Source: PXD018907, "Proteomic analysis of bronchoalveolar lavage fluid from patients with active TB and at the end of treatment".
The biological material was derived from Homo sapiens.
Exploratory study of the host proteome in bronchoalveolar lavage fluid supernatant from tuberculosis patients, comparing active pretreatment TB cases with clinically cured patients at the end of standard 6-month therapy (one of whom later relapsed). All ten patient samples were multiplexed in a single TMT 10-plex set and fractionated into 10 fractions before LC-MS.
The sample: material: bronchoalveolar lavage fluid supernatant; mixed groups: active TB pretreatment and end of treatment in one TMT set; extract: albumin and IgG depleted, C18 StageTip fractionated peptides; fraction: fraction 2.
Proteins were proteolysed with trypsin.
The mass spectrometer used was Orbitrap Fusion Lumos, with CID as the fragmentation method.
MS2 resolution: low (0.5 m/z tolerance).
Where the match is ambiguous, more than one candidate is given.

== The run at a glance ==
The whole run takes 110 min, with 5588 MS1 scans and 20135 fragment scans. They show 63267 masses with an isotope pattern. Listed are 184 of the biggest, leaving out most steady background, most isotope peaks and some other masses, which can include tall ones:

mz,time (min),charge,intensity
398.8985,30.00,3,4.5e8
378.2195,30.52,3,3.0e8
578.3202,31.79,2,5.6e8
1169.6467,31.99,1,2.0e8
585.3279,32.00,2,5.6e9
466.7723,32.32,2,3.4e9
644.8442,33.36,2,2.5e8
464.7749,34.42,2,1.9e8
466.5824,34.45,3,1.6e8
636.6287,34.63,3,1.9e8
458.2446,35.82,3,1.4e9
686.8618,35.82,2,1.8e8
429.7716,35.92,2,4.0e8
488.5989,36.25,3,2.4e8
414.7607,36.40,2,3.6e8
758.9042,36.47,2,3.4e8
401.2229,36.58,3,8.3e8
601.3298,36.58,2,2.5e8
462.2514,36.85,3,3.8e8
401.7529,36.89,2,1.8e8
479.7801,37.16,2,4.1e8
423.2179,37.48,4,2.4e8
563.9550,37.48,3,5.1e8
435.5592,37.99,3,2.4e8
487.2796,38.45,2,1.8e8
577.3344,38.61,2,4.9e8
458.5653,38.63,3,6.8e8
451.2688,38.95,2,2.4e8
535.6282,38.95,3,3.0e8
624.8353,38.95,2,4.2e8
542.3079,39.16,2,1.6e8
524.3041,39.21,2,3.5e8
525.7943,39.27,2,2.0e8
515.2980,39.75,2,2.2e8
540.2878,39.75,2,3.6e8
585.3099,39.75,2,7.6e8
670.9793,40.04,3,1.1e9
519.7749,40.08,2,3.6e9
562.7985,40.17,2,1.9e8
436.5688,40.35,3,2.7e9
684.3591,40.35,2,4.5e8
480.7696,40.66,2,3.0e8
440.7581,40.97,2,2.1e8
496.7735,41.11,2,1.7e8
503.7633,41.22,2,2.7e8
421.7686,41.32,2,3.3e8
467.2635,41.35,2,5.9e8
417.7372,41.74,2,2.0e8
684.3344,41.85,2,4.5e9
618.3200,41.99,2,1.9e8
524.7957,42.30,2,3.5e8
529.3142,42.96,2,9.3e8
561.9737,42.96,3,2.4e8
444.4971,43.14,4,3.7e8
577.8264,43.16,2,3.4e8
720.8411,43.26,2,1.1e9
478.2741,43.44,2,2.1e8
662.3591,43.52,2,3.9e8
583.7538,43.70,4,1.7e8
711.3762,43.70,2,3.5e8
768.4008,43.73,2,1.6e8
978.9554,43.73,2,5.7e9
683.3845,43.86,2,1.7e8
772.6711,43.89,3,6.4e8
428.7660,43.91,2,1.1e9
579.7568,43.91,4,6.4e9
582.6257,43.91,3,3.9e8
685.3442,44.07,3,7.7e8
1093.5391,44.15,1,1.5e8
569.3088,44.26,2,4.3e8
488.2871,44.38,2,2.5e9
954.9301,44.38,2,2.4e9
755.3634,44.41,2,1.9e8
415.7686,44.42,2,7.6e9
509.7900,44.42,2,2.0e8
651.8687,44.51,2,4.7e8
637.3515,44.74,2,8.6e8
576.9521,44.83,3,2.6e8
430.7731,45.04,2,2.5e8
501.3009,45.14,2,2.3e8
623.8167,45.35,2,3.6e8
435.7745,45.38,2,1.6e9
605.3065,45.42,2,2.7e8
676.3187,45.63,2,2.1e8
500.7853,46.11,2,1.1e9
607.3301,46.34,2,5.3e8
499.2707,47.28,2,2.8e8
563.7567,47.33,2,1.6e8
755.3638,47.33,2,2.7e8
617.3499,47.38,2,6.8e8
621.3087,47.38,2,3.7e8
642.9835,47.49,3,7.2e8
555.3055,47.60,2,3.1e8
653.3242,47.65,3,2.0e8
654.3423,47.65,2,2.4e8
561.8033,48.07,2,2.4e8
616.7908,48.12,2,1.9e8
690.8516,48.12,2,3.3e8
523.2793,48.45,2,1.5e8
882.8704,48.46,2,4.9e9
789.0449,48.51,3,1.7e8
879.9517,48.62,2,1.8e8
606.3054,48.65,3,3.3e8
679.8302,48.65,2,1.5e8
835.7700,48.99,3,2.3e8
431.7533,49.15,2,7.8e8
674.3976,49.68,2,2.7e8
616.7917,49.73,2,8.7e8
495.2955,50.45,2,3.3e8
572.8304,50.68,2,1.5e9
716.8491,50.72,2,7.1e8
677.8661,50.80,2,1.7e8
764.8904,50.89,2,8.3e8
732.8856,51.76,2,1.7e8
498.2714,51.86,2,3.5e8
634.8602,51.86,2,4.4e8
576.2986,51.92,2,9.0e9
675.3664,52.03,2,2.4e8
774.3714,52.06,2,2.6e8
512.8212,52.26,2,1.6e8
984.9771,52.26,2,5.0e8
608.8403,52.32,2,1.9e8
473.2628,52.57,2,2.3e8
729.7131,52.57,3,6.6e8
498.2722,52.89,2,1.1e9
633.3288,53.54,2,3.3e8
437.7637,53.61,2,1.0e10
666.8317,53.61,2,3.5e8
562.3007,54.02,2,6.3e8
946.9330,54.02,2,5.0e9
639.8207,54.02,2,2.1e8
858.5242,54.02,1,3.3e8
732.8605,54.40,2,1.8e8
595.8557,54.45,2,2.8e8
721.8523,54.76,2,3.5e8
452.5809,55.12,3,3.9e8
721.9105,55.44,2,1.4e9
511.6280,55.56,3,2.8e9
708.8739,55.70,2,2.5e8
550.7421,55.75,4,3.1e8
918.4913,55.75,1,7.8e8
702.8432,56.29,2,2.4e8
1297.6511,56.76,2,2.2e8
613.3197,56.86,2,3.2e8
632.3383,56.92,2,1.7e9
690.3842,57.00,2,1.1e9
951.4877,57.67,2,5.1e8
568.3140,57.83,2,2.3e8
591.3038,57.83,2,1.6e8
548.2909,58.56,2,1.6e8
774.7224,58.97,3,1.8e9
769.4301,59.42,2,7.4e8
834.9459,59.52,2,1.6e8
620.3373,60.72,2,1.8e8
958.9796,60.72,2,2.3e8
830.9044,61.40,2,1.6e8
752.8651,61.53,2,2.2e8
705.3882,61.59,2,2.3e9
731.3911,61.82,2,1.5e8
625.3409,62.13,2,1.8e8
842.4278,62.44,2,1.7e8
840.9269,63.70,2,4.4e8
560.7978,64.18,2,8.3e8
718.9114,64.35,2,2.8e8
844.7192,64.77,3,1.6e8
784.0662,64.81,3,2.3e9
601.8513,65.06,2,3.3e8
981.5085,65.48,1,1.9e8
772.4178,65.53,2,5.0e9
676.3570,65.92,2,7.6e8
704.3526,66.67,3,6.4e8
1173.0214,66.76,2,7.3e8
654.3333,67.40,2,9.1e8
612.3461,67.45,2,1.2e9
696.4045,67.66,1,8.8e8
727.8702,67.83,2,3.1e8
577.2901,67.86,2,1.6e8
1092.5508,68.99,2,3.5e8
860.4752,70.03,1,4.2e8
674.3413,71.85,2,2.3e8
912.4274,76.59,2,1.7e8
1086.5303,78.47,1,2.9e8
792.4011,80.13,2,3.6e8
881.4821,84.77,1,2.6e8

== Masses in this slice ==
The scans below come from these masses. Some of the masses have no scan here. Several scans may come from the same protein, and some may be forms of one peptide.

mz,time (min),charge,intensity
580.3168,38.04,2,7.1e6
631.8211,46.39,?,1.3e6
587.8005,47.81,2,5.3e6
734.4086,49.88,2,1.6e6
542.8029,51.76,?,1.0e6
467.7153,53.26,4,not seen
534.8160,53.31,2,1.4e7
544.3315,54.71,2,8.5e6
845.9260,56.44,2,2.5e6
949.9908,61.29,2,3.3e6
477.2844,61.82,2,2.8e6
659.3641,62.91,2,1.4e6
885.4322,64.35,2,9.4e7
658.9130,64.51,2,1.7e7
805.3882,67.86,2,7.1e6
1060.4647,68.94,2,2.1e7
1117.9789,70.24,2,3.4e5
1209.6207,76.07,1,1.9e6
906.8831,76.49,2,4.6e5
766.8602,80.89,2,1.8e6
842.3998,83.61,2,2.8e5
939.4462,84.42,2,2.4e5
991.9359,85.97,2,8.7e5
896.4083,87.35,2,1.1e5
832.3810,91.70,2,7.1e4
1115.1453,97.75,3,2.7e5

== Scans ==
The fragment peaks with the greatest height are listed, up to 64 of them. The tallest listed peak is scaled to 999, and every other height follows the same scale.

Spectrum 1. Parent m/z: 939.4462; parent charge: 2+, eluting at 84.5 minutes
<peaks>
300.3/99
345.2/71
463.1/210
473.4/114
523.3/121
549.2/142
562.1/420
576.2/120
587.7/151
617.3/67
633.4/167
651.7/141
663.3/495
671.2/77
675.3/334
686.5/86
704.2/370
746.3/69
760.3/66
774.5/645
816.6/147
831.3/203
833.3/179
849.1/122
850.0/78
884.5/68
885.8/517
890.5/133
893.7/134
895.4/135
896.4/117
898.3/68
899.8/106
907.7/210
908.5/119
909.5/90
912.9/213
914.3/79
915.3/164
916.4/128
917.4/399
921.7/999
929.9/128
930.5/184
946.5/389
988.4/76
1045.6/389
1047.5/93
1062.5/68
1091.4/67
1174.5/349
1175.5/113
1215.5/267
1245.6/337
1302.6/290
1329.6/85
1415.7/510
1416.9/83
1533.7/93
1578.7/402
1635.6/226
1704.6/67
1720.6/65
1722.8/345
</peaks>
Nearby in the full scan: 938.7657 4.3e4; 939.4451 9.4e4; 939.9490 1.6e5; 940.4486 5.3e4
What each peak is: y3 (300.3) | y4 (463.1) | y5 (576.2) | y6 (633.4) | y7 (704.2) | y8 (833.3) | y10 (1047.5) | y12 (1215.5) | y13 (1329.6) | y15 (1533.7) | b1 (345.2) | b3 (549.2) | b4 (663.3) | b5 (760.3) | b6 (831.3) | b7 (946.5) | b8 (1045.6) | b9 (1174.5) | b10 (1245.6) | b11 (1302.6) | b12 (1415.7) | b13 (1578.7) | b14 (1635.6) | b15 (1722.8) | y9-H2O (914.3) | b15-H2O (1704.6) | p-H2O 2+ (930.5) | b9 isotope (1175.5) | b12 isotope (1416.9)
Proposed sequence: [TMT6plex]-DGFNPADVEAGLYGSH (prob. 99%)
From: Methanethiol oxidase (SELENBP1, Q13228)

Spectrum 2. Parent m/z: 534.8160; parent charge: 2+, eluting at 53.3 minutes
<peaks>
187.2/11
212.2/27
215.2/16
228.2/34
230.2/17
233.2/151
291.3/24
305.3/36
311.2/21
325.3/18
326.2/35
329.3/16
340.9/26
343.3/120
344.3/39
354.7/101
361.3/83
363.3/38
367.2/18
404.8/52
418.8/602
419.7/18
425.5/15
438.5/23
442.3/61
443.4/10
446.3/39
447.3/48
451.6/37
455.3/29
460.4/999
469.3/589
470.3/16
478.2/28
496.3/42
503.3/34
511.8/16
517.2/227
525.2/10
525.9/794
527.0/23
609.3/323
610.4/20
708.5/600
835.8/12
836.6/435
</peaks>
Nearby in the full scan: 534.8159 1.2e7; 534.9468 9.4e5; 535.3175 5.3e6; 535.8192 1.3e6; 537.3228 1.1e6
What each peak is: y2 (233.2) | y3 (361.3) | y4 (460.4) | b2 (496.3) | b3 (609.3) | b4 (708.5) | b4 2+ (354.7) | b5 (836.6) | b5 2+ (418.8) | b6 2+ (469.3) | y3-H2O (343.3) | y4-H2O (442.3) | b2-H2O (478.2) | p-H2O 2+ (525.9) | b3 isotope (610.4)
Proposed sequence: [TMT6plex]-HEIVQTL (prob. 99%)
From: Methanethiol oxidase (SELENBP1, Q13228)

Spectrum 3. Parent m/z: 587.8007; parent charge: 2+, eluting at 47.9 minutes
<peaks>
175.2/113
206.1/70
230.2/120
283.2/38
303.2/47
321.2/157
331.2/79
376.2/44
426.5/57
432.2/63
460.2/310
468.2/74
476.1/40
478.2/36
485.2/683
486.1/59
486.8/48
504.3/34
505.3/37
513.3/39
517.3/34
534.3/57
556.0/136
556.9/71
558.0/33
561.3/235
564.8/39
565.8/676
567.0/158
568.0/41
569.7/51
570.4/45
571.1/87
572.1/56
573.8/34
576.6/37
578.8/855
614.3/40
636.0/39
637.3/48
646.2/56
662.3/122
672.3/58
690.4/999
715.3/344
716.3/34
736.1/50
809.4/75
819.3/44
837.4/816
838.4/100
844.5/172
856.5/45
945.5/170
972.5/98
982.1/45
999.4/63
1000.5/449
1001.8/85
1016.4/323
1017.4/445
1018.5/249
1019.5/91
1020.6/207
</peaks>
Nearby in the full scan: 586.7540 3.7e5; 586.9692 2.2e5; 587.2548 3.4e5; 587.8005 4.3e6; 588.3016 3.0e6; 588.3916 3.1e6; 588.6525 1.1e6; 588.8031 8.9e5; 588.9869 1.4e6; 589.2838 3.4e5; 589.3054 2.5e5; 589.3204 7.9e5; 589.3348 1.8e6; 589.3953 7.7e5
What each peak is: y1 (175.2) | y3 (485.2) | y4 (614.3) | y5 (715.3) | y6 (844.5) | b1 (331.2) | b2 (460.2) | b3 (561.3) | b4 (690.4) | b5 (837.4) | b6 (1000.5) | y2-NH3 (321.2) | y3-NH3 (468.2) | b4-H2O (672.3) | b5-H2O (819.3) | a1 (303.2) | a2 (432.2) | a4 (662.3) | a5 (809.4) | a6 (972.5) | p-H2O 2+ (578.8) | y3 isotope (486.1) | y5 isotope (716.3) | b5 isotope (838.4)
Proposed sequence: [TMT6plex]-TETEFYR (prob. 99%)
From: Beta-mannosidase (MANBA, O00462)

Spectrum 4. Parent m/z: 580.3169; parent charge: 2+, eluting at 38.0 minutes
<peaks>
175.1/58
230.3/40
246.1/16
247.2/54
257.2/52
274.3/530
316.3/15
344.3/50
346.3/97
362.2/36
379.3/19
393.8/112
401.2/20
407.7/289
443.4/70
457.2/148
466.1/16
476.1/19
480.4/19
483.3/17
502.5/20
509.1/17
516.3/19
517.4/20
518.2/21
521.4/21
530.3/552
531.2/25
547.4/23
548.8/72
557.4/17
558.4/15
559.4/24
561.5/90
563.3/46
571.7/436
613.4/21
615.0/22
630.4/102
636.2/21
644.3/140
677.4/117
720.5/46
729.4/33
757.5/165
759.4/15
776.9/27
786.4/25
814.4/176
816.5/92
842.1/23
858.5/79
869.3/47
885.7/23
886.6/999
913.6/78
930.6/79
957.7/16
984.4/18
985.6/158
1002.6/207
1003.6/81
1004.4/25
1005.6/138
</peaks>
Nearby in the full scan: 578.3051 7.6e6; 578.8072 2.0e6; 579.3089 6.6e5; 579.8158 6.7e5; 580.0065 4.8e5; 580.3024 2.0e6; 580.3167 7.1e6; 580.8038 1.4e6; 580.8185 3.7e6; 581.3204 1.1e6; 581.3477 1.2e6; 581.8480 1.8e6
What each peak is: y1 (175.1) | y2 (274.3) | y5 (630.4) | y7 (816.5) | b1 (344.3) | b2 (401.2) | b3 (530.3) | b4 (644.3) | b5 (757.5) | b6 (886.6) | b7 (985.6) | y2-NH3 (257.2) | y5-NH3 (613.4) | a1 (316.3) | a3 (502.5) | a6 (858.5) | p-H2O 2+ (571.7) | b3 isotope (531.2)
Proposed sequence: [TMT6plex]-NGENLEVR (prob. 99%)
From: Transcobalamin-1 (TCN1, P20061)

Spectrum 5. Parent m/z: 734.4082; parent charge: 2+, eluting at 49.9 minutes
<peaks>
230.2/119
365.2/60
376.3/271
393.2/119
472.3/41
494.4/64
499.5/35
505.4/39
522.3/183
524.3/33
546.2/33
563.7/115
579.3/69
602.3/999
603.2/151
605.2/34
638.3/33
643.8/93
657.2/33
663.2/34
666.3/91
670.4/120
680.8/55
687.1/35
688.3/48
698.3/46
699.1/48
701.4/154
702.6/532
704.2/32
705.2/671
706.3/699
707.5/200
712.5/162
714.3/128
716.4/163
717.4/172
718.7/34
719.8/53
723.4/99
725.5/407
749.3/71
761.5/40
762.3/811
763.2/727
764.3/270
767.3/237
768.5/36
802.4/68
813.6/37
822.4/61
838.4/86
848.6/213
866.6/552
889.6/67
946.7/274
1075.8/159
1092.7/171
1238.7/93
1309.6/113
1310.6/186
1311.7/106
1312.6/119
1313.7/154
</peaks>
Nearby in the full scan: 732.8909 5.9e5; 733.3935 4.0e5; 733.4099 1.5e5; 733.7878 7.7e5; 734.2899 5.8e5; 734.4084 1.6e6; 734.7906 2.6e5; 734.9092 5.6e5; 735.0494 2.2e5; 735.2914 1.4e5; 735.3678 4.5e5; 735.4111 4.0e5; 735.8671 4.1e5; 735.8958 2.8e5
What each peak is: y1 (376.3) | y2 (505.4) | y3 (602.3) | y4 (701.4) | y5 (802.4) | y6 (889.6) | y7 (946.7) | y8 (1075.8) | b1 (393.2) | b2 (522.3) | b3 (579.3) | b4 (666.3) | b5 (767.3) | b6 (866.6) | b8 (1092.7) | b5-H2O (749.3) | b6-H2O (848.6) | a1 (365.2) | a2 (494.4) | a4 (638.3) | p-H2O 2+ (725.5) | y3 isotope (603.2) | b5 isotope (768.5)
Proposed sequence: [TMT6plex]-YEGSTVPEK[TMT6plex] (prob. 99%)
From: Haptoglobin (HP, P00738)

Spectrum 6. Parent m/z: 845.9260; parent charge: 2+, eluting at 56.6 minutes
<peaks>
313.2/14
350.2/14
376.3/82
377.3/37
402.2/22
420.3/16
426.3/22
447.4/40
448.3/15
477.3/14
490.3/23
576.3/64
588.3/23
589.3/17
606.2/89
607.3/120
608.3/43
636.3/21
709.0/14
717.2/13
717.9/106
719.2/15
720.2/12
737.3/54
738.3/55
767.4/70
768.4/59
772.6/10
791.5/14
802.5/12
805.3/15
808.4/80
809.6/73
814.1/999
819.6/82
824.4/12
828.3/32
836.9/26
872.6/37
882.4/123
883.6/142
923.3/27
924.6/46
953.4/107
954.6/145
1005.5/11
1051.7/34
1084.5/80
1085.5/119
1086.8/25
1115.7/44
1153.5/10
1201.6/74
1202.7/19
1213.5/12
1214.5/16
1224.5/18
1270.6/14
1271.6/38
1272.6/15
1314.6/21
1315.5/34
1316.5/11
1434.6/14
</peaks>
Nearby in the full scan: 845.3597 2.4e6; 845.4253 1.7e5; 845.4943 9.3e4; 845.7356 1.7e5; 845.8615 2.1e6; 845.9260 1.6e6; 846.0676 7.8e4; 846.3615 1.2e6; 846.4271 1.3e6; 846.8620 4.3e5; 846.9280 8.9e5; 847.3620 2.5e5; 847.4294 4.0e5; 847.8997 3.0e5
What each peak is: y4 (576.3) | y6 (819.6) | y10 (1201.6) | y11 (1314.6) | b2 (490.3) | b6 (872.6) | b8 (1115.7) | p-H2O 2+ (836.9) | y10 isotope (1202.7)
Proposed sequence: [TMT6plex]-M[Oxidation]LPVADQDQC[Carbamidomethyl]IR (prob. 75%)
From: Haptoglobin (HP, P00738), if the peptide is right

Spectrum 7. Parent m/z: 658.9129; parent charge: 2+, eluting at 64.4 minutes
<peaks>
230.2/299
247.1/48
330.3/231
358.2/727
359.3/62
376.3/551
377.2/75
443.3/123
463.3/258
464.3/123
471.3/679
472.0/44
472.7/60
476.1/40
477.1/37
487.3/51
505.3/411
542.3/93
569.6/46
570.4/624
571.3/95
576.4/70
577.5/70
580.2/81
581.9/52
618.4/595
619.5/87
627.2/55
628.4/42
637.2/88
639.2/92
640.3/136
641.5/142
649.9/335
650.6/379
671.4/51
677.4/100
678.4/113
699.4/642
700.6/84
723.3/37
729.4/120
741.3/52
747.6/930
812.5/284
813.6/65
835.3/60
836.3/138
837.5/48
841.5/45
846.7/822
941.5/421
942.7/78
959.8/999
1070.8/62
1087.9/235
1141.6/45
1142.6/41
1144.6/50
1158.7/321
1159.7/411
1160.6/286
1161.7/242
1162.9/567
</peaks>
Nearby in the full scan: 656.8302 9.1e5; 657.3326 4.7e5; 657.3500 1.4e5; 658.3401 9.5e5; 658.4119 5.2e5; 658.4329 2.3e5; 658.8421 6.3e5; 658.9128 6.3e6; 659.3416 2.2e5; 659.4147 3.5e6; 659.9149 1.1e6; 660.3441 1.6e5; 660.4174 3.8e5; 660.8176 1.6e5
What each peak is: y1 (376.3) | y2 (505.3) | y3 (618.4) | y4 (747.6) | y5 (846.7) | y6 (959.8) | b1 (358.2) | b2 (471.3) | b3 (570.4) | b4 (699.4) | b5 (812.5) | b6 (941.5) | y2-H2O (487.3) | y4-H2O (729.4) | a1 (330.3) | a2 (443.3) | a3 (542.3) | a4 (671.4) | p-H2O 2+ (649.9) | y1 isotope (377.2) | b3 isotope (571.3) | y3 isotope (619.5) | b4 isotope (700.6) | b5 isotope (813.6) | b6 isotope (942.7)
Proposed sequence: [TMT6plex]-QLVEIEK[TMT6plex] (prob. 98%)
From: Haptoglobin (HP, P00738) (or a close relative)

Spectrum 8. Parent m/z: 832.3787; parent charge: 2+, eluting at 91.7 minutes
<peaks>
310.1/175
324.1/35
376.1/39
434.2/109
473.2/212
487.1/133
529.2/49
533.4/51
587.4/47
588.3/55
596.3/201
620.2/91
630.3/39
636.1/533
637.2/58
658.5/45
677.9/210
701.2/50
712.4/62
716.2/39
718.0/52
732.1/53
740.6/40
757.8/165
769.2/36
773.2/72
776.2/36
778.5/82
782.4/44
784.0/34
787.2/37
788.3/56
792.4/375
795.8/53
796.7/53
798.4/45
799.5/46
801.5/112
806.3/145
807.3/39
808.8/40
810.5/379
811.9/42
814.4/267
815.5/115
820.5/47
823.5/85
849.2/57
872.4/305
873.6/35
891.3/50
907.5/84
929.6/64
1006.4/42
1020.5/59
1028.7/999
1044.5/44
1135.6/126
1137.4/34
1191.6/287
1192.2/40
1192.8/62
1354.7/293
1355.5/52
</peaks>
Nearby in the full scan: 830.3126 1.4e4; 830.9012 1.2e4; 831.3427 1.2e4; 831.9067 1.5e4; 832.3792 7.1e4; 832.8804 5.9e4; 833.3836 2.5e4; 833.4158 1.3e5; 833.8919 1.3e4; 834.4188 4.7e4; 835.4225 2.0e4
What each peak is: y2 (310.1) | y3 (473.2) | y4 (636.1) | y6 (792.4) | y7 (891.3) | y8 (1006.4) | y9 (1135.6) | b3 (529.2) | b4 (658.5) | b5 (773.2) | b6 (872.4) | b7 (929.6) | b8 (1028.7) | b9 (1191.6) | b10 (1354.7) | a4 (630.3) | p-H2O 2+ (823.5) | y4 isotope (637.2) | b6 isotope (873.6) | b10 isotope (1355.5)
Proposed sequence: [TMT6plex]-VEAEDVGVYYC[Carbamidomethyl]M (prob. 99%)
From: Immunoglobulin kappa variable 2D-28 (IGKV2D-28, P01615) (or a close relative)

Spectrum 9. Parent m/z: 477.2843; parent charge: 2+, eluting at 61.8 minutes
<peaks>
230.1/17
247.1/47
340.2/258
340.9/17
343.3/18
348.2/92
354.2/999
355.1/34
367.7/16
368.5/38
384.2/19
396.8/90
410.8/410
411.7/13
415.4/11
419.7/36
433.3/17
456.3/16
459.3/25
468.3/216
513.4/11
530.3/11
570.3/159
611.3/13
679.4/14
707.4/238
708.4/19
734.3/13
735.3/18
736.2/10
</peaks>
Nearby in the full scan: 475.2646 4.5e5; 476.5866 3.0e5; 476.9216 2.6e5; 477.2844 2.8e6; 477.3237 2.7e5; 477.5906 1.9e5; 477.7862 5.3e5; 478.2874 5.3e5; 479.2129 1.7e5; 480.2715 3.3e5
What each peak is: y2 (247.1) | b4 (570.3) | b5 (707.4) | b5 2+ (354.2) | b6 2+ (410.8) | p-H2O 2+ (468.3) | b5 isotope (708.4)
Proposed sequence: [TMT6plex]-ILGGHLD (prob. 99%)
From: Haptoglobin (HP, P00738) (or a close relative)

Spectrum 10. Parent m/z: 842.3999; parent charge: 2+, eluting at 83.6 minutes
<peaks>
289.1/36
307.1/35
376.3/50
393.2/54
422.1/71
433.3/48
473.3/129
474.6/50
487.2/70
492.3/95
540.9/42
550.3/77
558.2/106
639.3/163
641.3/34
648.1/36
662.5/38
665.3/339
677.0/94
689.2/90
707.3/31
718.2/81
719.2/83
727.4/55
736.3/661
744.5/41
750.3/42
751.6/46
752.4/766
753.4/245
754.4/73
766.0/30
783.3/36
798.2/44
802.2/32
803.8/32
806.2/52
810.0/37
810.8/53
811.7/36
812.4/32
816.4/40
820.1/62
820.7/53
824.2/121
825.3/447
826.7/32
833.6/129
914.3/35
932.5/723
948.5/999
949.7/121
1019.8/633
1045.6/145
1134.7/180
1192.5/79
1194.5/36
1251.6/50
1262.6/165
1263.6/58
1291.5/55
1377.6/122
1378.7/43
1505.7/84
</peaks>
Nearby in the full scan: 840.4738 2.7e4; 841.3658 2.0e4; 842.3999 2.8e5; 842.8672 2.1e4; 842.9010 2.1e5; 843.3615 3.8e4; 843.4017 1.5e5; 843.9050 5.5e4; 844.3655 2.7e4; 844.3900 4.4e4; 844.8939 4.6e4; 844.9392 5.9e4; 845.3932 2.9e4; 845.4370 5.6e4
What each peak is: y2 (307.1) | y3 (422.1) | y4 (550.3) | y5 (665.3) | y6 (736.3) | y8 (932.5) | y9 (1045.6) | y10 (1192.5) | y11 (1291.5) | b1 (393.2) | b2 (492.3) | b3 (639.3) | b4 (752.4) | b6 (948.5) | b7 (1019.8) | b8 (1134.7) | b9 (1262.6) | b10 (1377.6) | b11 (1505.7) | y2-H2O (289.1) | y5-NH3 (648.1) | y6-H2O (718.2) | y6-NH3 (719.2) | y8-H2O (914.3) | p-H2O 2+ (833.6) | b4 isotope (753.4) | b6 isotope (949.7) | b9 isotope (1263.6) | b10 isotope (1378.7)
Proposed sequence: [TMT6plex]-YVM[Oxidation]LPVADQDQC[Carbamidomethyl] (prob. 99%)
From: Haptoglobin (HP, P00738)

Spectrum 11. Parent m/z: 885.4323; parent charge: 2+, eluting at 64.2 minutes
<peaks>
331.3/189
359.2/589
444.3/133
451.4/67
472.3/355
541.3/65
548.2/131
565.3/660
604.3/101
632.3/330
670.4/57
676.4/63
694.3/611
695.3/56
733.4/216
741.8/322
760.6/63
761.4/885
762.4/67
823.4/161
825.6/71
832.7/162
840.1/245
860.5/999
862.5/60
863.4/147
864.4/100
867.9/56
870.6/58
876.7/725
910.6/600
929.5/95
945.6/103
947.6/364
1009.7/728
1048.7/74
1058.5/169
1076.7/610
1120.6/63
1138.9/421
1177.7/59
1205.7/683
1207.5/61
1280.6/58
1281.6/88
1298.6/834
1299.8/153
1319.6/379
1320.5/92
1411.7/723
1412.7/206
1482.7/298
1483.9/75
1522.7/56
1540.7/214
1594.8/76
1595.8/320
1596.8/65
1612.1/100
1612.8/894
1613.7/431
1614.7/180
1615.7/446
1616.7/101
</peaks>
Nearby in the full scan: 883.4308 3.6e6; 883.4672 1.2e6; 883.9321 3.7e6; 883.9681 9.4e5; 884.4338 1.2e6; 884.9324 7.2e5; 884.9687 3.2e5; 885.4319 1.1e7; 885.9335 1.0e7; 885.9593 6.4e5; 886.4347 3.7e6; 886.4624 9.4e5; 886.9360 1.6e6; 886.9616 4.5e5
What each peak is: y3 (451.4) | y4 (565.3) | y5 (694.3) | y6 (823.4) | y7 (910.6) | y8 (1009.7) | y9 (1138.9) | y10 (1298.6) | y11 (1411.7) | b1 (359.2) | b2 (472.3) | b3 (632.3) | b4 (761.4) | b5 (860.5) | b6 (947.6) | b7 (1076.7) | b8 (1205.7) | b9 (1319.6) | b10 (1482.7) | b11 (1595.8) | y4-NH3 (548.2) | y5-H2O (676.4) | y9-H2O (1120.6) | y10-H2O (1280.6) | y10-NH3 (1281.6) | b6-H2O (929.5) | b7-H2O (1058.5) | a1 (331.3) | a2 (444.3) | a3 (604.3) | a4 (733.4) | a5 (832.7) | a7 (1048.7) | a8 (1177.7) | p-H2O 2+ (876.7) | y5 isotope (695.3) | b4 isotope (762.4) | y10 isotope (1299.8) | b9 isotope (1320.5) | y11 isotope (1412.7) | b10 isotope (1483.9) | b11 isotope (1596.8)
Proposed sequence: [TMT6plex]-EIC[Carbamidomethyl]EVSEENYIR (prob. 99%)
From: Transcobalamin-1 (TCN1, P20061)

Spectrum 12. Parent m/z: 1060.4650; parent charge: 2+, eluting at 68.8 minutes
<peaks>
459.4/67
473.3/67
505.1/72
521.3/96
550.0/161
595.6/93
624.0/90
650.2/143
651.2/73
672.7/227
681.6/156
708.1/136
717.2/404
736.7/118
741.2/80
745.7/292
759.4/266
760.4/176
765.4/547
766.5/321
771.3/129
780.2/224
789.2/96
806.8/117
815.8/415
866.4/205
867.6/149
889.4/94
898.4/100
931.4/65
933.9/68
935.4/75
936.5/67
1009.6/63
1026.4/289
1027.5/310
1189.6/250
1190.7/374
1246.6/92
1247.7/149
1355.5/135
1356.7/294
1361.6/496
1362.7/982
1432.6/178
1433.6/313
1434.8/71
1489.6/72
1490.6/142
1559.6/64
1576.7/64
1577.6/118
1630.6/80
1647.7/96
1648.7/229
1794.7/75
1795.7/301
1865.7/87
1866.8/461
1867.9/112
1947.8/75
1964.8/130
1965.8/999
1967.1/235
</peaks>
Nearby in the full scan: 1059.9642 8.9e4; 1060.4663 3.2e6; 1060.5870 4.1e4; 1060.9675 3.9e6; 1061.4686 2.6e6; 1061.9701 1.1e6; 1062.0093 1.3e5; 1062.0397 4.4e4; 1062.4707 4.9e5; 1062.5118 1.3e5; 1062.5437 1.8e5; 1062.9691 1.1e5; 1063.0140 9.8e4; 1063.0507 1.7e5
What each peak is: y4 (473.3) | y8 (759.4) | y10 (931.4) | y13 (1355.5) | b2 (521.3) | b3 (650.2) | b4 (765.4) | b5 (866.4) | b6 (1026.4) | b7 (1189.6) | b8 (1246.6) | b9 (1361.6) | b10 (1432.6) | b11 (1489.6) | b12 (1576.7) | b13 (1647.7) | b14 (1794.7) | b15 (1865.7) | b16 (1964.8) | b12-NH3 (1559.6) | b13-NH3 (1630.6) | b16-NH3 (1947.8) | b3 isotope (651.2) | b4 isotope (766.5)
Proposed sequence: [TMT6plex]-YQEDTC[Carbamidomethyl]YGDAGSAFAVH (prob. 99%)
From: Haptoglobin (HP, P00738) (or a close relative)

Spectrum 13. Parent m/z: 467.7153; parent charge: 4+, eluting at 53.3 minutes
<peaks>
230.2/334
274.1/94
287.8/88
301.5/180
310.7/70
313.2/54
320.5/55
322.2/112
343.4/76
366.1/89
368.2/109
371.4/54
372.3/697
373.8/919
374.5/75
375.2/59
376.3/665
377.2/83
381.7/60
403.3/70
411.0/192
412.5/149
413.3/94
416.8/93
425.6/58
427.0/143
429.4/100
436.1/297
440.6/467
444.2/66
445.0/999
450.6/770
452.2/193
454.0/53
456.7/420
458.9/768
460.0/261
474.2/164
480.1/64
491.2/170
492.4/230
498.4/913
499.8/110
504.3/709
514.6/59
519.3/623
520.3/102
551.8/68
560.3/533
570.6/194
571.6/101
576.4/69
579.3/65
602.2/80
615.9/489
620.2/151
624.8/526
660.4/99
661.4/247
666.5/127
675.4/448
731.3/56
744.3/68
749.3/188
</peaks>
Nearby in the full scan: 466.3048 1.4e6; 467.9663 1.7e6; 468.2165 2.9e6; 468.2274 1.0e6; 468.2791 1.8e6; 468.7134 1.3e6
What each peak is: none made
Proposed sequence: unidentified

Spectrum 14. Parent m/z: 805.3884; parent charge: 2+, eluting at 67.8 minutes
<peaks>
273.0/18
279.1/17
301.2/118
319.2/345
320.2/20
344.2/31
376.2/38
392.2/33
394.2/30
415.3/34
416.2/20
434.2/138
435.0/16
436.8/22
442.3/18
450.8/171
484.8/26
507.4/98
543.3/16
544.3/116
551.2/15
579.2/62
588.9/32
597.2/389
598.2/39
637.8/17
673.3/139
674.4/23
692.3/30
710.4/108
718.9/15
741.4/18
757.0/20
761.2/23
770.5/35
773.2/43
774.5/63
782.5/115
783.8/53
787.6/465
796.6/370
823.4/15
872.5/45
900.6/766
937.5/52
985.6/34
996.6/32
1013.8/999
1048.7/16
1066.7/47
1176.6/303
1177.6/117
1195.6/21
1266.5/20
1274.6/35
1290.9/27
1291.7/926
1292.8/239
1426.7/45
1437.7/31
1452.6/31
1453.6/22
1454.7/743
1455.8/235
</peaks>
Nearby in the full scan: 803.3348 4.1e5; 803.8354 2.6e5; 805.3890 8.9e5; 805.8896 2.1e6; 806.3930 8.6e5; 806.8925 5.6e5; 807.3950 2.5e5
What each peak is: y2 (319.2) | y3 (434.2) | y4 (597.2) | y5 (710.4) | y7 (937.5) | y9 (1195.6) | b1 (344.2) | b2 (415.3) | b3 (544.3) | b4 (673.3) | b5 (787.6) | b6 (900.6) | b7 (1013.8) | b8 (1176.6) | b9 (1291.7) | b10 (1454.7) | y2-H2O (301.2) | y4-H2O (579.2) | y5-H2O (692.3) | b5-NH3 (770.5) | b7-NH3 (996.6) | b9-NH3 (1274.6) | b10-NH3 (1437.7) | a6 (872.5) | a7 (985.6) | a10 (1426.7) | p-H2O 2+ (796.6) | y3 isotope (435.0) | y4 isotope (598.2) | b4 isotope (674.4) | b8 isotope (1177.6) | b9 isotope (1292.8) | b10 isotope (1455.8)
Proposed sequence: [TMT6plex]-NAEENLIYDYH (prob. 99%)
From: Transcobalamin-1 (TCN1, P20061)

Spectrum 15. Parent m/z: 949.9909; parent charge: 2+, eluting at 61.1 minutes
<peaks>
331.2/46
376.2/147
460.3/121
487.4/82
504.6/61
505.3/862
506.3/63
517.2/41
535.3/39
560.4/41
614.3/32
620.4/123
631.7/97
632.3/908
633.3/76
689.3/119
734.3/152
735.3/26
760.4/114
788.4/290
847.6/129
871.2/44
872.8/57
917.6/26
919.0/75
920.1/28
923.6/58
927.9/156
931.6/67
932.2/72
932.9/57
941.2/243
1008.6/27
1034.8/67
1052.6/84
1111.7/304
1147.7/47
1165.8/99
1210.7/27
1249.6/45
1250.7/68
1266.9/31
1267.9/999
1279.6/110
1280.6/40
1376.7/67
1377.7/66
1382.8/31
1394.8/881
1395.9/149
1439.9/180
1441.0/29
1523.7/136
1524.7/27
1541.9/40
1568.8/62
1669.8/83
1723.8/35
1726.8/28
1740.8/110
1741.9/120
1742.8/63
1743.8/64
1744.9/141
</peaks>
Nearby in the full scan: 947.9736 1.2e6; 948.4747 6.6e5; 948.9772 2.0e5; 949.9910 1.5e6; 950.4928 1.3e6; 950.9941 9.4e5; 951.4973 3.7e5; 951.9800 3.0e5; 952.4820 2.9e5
What each peak is: y1 (376.2) | y2 (505.3) | y3 (620.4) | y4 (734.3) | y5 (847.6) | y7 (1111.7) | y8 (1210.7) | y9 (1267.9) | y10 (1382.8) | y11 (1439.9) | y12 (1568.8) | b1 (331.2) | b2 (460.3) | b3 (517.2) | b4 (632.3) | b5 (689.3) | b6 (788.4) | b8 (1052.6) | b9 (1165.8) | b10 (1279.6) | b11 (1394.8) | b12 (1523.7) | y2-H2O (487.4) | y6-NH3 (931.6) | y9-H2O (1249.6) | y9-NH3 (1250.7) | b4-H2O (614.3) | b9-H2O (1147.7) | b11-H2O (1376.7) | a6 (760.4) | p-H2O 2+ (941.2) | y2 isotope (506.3) | b4 isotope (633.3) | y4 isotope (735.3) | b10 isotope (1280.6) | b11 isotope (1395.9) | y11 isotope (1441.0) | b12 isotope (1524.7)
Proposed sequence: [TMT6plex]-TEGDGVYTLNN[Deamidated]EK[TMT6plex] (prob. 99%)
From: Haptoglobin (HP, P00738)

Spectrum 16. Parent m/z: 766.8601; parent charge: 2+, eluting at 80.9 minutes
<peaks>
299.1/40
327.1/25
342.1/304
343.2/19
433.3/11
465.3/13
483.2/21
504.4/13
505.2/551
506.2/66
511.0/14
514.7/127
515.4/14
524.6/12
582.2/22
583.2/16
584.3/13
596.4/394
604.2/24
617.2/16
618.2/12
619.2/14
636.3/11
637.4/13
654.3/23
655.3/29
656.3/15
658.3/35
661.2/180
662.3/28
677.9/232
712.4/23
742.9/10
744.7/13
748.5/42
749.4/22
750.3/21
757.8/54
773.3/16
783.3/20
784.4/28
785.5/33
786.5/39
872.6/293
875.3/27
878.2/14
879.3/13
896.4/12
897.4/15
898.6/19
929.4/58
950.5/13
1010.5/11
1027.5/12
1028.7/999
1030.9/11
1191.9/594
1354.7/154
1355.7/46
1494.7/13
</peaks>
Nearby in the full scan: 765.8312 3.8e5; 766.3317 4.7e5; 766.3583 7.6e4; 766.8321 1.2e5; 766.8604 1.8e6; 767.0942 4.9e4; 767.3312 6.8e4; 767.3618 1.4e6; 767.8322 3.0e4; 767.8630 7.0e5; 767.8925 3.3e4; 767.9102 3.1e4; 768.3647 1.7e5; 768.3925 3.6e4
Compared with scan 8, the neutral mass is about 131.04 Da lighter. Recurring here: scan 8's b4, b6, b7, b8 and b10. Moved by the same mass: scan 8's y3 to 342.1 (y2 here), y4 to 505.2 (y3 here), y6 to 661.2 (y5 here), y8 to 875.3 (y7 here).
What each peak is: y2 (342.1) | y3 (505.2) | y4 (604.2) | y5 (661.2) | y7 (875.3) | b4 (658.3) | b6 (872.6) | b7 (929.4) | b8 (1028.7) | b10 (1354.7) | p-H2O 2+ (757.8) | y3 isotope (506.2) | y5 isotope (662.3) | b10 isotope (1355.7)
Proposed sequence: [TMT6plex]-VEAEDVGVYYC[Carbamidomethyl] (prob. 99%)
From: Immunoglobulin kappa variable 2D-28 (IGKV2D-28, P01615) (or a close relative)

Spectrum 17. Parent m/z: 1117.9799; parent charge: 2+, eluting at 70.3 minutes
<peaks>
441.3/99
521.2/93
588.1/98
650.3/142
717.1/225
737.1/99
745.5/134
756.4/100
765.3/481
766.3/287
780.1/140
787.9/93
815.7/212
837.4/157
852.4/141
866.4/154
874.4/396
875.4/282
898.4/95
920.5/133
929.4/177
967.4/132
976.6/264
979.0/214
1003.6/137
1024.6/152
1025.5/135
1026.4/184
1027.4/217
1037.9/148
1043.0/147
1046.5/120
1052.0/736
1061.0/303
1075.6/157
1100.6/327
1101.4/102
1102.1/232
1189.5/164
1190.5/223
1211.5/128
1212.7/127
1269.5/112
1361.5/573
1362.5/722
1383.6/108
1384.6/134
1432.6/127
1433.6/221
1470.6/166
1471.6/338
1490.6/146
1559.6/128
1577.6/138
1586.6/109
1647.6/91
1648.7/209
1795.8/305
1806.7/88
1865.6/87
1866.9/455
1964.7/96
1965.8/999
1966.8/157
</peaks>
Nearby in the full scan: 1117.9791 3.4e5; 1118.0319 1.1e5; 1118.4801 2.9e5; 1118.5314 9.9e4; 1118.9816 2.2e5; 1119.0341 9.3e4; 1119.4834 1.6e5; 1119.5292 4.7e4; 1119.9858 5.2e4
Against scan 12, the neutral mass is about 115.03 Da heavier. The peaks in common include scan 12's b5, b6, b7, b9, b10, b13, b15 and b16. Moved by the same mass: that scan's y4 to 588.1 (y5 here), y8 to 874.4 (y9 here), y10 to 1046.5 (y11 here), y13 to 1470.6 (y14 here).
What each peak is: y4 (441.3) | y5 (588.1) | y9 (874.4) | y11 (1046.5) | y14 (1470.6) | b2 (521.2) | b3 (650.3) | b4 (765.3) | b5 (866.4) | b6 (1026.4) | b7 (1189.5) | b9 (1361.5) | b10 (1432.6) | b13 (1647.6) | b15 (1865.6) | b16 (1964.7) | b11-H2O (1471.6) | b12-NH3 (1559.6) | b4 isotope (766.3) | y9 isotope (875.4)
Proposed sequence: [TMT6plex]-YQEDTC[Carbamidomethyl]YGDAGSAFAVHD (prob. 99%)
From: Haptoglobin (HP, P00738) (or a close relative)

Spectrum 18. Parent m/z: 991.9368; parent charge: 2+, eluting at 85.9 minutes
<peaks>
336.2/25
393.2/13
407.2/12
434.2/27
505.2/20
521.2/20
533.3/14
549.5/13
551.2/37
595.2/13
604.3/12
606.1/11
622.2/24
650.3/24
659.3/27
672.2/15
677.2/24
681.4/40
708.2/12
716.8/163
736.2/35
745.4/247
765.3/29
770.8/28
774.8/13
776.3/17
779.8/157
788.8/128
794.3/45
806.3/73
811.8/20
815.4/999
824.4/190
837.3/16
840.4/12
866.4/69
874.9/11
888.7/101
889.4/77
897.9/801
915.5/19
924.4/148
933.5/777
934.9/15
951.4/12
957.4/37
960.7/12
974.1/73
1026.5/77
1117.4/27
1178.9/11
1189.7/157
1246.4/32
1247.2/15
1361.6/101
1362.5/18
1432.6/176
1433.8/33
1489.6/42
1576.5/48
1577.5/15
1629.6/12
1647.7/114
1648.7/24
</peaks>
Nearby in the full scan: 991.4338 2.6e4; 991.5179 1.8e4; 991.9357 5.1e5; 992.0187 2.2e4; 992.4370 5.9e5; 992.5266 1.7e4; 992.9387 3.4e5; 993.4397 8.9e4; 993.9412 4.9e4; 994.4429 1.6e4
Relative to scan 12, the neutral mass is about 137.06 Da lighter. Recurring here: that scan's b5, b6, b8, b9, b10, b11, b12 and b13. Shifted by that mass: scan 12's y4 to 336.2 (y3 here), y10 to 794.3 (y9 here).
What each peak is: y3 (336.2) | y4 (407.2) | y6 (551.2) | y9 (794.3) | y10 (957.4) | y11 (1117.4) | b1 (393.2) | b2 (521.2) | b3 (650.3) | b4 (765.3) | b5 (866.4) | b6 (1026.5) | b8 (1246.4) | b9 (1361.6) | b10 (1432.6) | b11 (1489.6) | b12 (1576.5) | b13 (1647.7) | y9-H2O (776.3) | b13-H2O (1629.6) | b8 isotope (1247.2) | b9 isotope (1362.5) | b12 isotope (1577.5) | b13 isotope (1648.7)
Proposed sequence: [TMT6plex]-YQEDTC[Carbamidomethyl]YGDAGSAFAV (prob. 99%)
From: Haptoglobin (HP, P00738) (or a close relative)

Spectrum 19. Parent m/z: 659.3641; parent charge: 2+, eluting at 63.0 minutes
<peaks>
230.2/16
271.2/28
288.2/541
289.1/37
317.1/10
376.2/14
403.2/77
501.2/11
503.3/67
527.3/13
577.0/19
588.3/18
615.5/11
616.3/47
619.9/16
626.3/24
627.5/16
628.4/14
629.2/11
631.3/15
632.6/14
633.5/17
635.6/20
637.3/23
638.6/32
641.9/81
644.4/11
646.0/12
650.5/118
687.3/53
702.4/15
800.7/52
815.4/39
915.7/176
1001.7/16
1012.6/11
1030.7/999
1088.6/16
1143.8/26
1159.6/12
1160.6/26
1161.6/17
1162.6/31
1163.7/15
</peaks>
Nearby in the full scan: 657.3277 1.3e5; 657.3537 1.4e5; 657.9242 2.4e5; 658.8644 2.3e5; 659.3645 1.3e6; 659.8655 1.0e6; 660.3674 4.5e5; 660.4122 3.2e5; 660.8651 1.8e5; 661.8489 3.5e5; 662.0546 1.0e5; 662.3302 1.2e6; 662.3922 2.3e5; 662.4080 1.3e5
What each peak is: y2 (288.2) | y3 (403.2) | y7 (815.4) | b3 (503.3) | b4 (616.3) | b5 (687.3) | b6 (800.7) | b7 (915.7) | b8 (1030.7) | b9 (1143.8) | y2-NH3 (271.2) | p-H2O 2+ (650.5)
Proposed sequence: [TMT6plex]-SGEIAIDDIR (prob. 99%)
From: Neuropilin-2 (NRP2, O60462)

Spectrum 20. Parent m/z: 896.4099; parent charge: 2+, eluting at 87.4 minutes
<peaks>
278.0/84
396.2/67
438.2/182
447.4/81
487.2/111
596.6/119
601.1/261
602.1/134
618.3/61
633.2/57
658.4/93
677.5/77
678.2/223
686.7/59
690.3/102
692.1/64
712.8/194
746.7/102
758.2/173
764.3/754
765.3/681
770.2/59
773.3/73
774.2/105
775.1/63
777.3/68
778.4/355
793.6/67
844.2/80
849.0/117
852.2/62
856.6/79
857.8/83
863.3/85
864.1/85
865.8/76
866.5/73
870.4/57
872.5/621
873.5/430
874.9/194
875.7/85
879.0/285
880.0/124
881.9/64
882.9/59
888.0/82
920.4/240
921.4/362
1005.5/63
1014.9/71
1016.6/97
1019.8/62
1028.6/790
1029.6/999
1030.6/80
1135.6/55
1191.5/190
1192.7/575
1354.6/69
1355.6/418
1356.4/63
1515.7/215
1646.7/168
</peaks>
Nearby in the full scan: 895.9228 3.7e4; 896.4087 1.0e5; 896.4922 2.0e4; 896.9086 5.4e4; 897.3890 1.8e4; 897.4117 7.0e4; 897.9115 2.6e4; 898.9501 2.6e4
Relative to scan 8, the neutral mass is about 128.06 Da heavier. Shared peaks include that scan's b4, b5, b6, b8, b9 and b10. Shifted by that mass: that scan's y2 to 438.2 (y3 here), y3 to 601.1 (y4 here), y4 to 764.3 (y5 here), y6 to 920.4 (y7 here).
What each peak is: y2 (278.0) | y3 (438.2) | y4 (601.1) | y5 (764.3) | y6 (863.3) | y7 (920.4) | b4 (658.4) | b5 (773.3) | b6 (872.5) | b8 (1028.6) | b9 (1191.5) | b10 (1354.6) | y4 isotope (602.1) | b6 isotope (873.5)
Proposed sequence: [TMT6plex]-VEAEDVGVYYC[Carbamidomethyl]MQ (prob. 99%)
From: Immunoglobulin kappa variable 2D-28 (IGKV2D-28, P01615) (or a close relative)

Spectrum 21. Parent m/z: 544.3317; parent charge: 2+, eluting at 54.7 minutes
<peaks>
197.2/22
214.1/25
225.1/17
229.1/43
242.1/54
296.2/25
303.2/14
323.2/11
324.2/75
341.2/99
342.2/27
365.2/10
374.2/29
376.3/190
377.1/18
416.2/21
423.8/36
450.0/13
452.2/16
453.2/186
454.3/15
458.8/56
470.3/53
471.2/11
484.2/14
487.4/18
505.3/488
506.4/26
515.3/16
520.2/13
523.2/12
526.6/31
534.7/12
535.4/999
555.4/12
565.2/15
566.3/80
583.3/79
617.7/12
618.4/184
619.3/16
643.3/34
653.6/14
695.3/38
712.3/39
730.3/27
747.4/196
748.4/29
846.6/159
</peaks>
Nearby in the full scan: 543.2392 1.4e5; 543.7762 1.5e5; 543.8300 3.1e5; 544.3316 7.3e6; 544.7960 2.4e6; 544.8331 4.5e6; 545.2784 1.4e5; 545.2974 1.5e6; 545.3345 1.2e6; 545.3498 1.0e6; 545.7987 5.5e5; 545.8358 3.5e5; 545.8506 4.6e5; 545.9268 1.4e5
Relative to scan 7, this peptide measures about 229.16 Da lighter. Shared peaks include scan 7's y1, y2, y3, y4 and y5. Moved by the same mass: that scan's b2 to 242.1, b3 to 341.2, b4 to 470.3, b5 to 583.3, b6 to 712.3.
What each peak is: y1 (376.3) | y2 (505.3) | y3 (618.4) | y4 (747.4) | y4 2+ (374.2) | y5 (846.6) | y5 2+ (423.8) | b2 (242.1) | b3 (341.2) | b4 (470.3) | b5 (583.3) | b6 (712.3) | y4-NH3 (730.3) | b3-NH3 (324.2) | b4-NH3 (453.2) | b5-NH3 (566.3) | b6-NH3 (695.3) | a2 (214.1) | p-H2O 2+ (535.4) | y1 isotope (377.1) | b4-NH3 isotope (454.3) | b4 isotope (471.2) | y2 isotope (506.4) | y3 isotope (619.3) | y4 isotope (748.4)
Proposed sequence: QLVEIEK[TMT6plex] (prob. 98%)
From: Haptoglobin (HP, P00738) (or a close relative)

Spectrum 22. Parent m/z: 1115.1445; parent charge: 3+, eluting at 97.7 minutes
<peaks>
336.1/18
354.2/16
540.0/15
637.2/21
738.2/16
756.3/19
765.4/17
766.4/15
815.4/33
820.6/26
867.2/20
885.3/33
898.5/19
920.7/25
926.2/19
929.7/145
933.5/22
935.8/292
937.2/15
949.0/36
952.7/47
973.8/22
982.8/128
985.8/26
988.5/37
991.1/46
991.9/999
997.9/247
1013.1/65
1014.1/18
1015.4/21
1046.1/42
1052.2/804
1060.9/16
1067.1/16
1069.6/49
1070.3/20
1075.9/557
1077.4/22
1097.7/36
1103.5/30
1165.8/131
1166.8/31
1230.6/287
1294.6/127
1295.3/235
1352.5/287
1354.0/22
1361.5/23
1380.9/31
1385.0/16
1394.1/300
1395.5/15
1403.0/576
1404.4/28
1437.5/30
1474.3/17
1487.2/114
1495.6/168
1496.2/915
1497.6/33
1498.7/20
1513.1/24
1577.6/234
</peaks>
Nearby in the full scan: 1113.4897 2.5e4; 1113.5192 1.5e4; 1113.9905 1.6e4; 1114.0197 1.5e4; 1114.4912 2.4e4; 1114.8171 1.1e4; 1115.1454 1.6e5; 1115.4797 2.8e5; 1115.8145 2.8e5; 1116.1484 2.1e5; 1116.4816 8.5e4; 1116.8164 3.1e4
What each peak is: y7 (885.3) | y18 2+ (991.9) | b4 (765.4) | b9 (1361.5) | b15 2+ (933.5) | b16 2+ (982.8) | b19 2+ (1165.8) | b21 2+ (1294.6) | b22 2+ (1352.5) | b23 2+ (1403.0) | b24 2+ (1495.6) | b25 2+ (1577.6) | b13-H2O 2+ (815.4) | b16-H2O 2+ (973.8) | b23-H2O 2+ or b23-NH3 2+ (1394.1)
Proposed sequence: [TMT6plex]-YQEDTC[Carbamidomethyl]YGDAGSAFAVHDLEEDTWYAT (prob. 90%)
From: Haptoglobin (HP, P00738)

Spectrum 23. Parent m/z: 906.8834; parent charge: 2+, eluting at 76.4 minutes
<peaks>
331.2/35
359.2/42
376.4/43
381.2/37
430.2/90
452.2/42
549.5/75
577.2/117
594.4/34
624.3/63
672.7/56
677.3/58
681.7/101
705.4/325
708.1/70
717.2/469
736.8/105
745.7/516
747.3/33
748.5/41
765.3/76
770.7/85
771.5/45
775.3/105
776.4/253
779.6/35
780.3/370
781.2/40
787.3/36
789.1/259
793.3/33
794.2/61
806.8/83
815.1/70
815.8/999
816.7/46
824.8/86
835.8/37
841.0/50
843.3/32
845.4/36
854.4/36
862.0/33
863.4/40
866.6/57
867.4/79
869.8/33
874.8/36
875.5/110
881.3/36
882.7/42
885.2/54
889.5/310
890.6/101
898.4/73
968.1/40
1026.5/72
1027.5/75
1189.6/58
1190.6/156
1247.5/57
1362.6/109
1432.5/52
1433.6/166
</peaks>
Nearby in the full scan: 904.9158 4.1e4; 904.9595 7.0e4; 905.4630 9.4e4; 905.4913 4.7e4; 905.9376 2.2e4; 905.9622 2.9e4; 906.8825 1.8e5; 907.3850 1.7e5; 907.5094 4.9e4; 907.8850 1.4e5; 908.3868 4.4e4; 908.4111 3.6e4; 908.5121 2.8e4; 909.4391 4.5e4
Relative to scan 18, this peptide measures about 170.11 Da lighter. The peaks in common include that scan's b4, b5, b6 and b10. Moved by the same mass: scan 18's y6 to 381.2 (y4 here), y9 to 624.3 (y7 here), y10 to 787.3 (y8 here).
What each peak is: y4 (381.2) | y5 (452.2) | y7 (624.3) | y8 (787.3) | b4 (765.3) | b5 (866.6) | b6 (1026.5) | b7 (1189.6) | b10 (1432.5) | b4-H2O (747.3) | b4-NH3 (748.5)
Proposed sequence: [TMT6plex]-YQEDTC[Carbamidomethyl]YGDAGSAF (prob. 85%)
From: Haptoglobin (HP, P00738) (or a close relative)

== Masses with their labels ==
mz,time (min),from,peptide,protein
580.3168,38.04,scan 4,[TMT6plex]-NGENLEVR,TCN1
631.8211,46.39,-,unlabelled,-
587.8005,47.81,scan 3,[TMT6plex]-TETEFYR,MANBA
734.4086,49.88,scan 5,[TMT6plex]-YEGSTVPEK[TMT6plex],HP
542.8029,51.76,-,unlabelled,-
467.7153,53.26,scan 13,unlabelled,-
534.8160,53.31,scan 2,[TMT6plex]-HEIVQTL,SELENBP1
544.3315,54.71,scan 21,QLVEIEK[TMT6plex],HP (or a close relative)
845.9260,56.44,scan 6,[TMT6plex]-M[Oxidation]LPVADQDQC[Carbamidomethyl]IR (uncertain),"HP, if the peptide is right"
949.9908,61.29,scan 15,[TMT6plex]-TEGDGVYTLNN[Deamidated]EK[TMT6plex],HP
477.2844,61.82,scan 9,[TMT6plex]-ILGGHLD,HP (or a close relative)
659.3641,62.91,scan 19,[TMT6plex]-SGEIAIDDIR,NRP2
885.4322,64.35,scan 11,[TMT6plex]-EIC[Carbamidomethyl]EVSEENYIR,TCN1
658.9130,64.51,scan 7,[TMT6plex]-QLVEIEK[TMT6plex],HP (or a close relative)
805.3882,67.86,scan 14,[TMT6plex]-NAEENLIYDYH,TCN1
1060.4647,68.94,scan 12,[TMT6plex]-YQEDTC[Carbamidomethyl]YGDAGSAFAVH,HP (or a close relative)
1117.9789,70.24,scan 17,[TMT6plex]-YQEDTC[Carbamidomethyl]YGDAGSAFAVHD,HP (or a close relative)
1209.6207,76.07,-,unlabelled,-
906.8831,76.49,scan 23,[TMT6plex]-YQEDTC[Carbamidomethyl]YGDAGSAF,HP (or a close relative)
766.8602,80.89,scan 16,[TMT6plex]-VEAEDVGVYYC[Carbamidomethyl],IGKV2D-28 (or a close relative)
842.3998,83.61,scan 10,[TMT6plex]-YVM[Oxidation]LPVADQDQC[Carbamidomethyl],HP
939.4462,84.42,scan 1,[TMT6plex]-DGFNPADVEAGLYGSH,SELENBP1
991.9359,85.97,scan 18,[TMT6plex]-YQEDTC[Carbamidomethyl]YGDAGSAFAV,HP (or a close relative)
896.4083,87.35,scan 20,[TMT6plex]-VEAEDVGVYYC[Carbamidomethyl]MQ,IGKV2D-28 (or a close relative)
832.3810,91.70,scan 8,[TMT6plex]-VEAEDVGVYYC[Carbamidomethyl]M,IGKV2D-28 (or a close relative)
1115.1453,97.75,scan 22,[TMT6plex]-YQEDTC[Carbamidomethyl]YGDAGSAFAVHDLEEDTWYAT,HP

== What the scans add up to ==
- Scans 1 and 2: 2 peptides of Methanethiol oxidase (SELENBP1, Q13228). These scans cover residues 212-227 and 236-242 of its 472 residues.
- Scans 4, 11 and 14: 3 peptides of Transcobalamin-1 (TCN1, P20061). These scans cover residues 24-35, 107-117 and 422-429 of its 433 residues.
- Scans 5, 7, 9, 10, 12, 15, 17, 18, 21, 22 and 23: 10 peptides of Haptoglobin (HP, P00738). These scans cover residues 119-131, 162-168, 229-235, 298-309, 313-321 and 346-372 of its 406 residues. 6 of the peptides could also come from a close relative. Scan 6 may belong here too.
- Scans 8, 16 and 20: 3 peptides of Immunoglobulin kappa variable 2D-28 (IGKV2D-28, P01615). These scans cover residues 103-115 of its 120 residues. Each could also come from a close relative.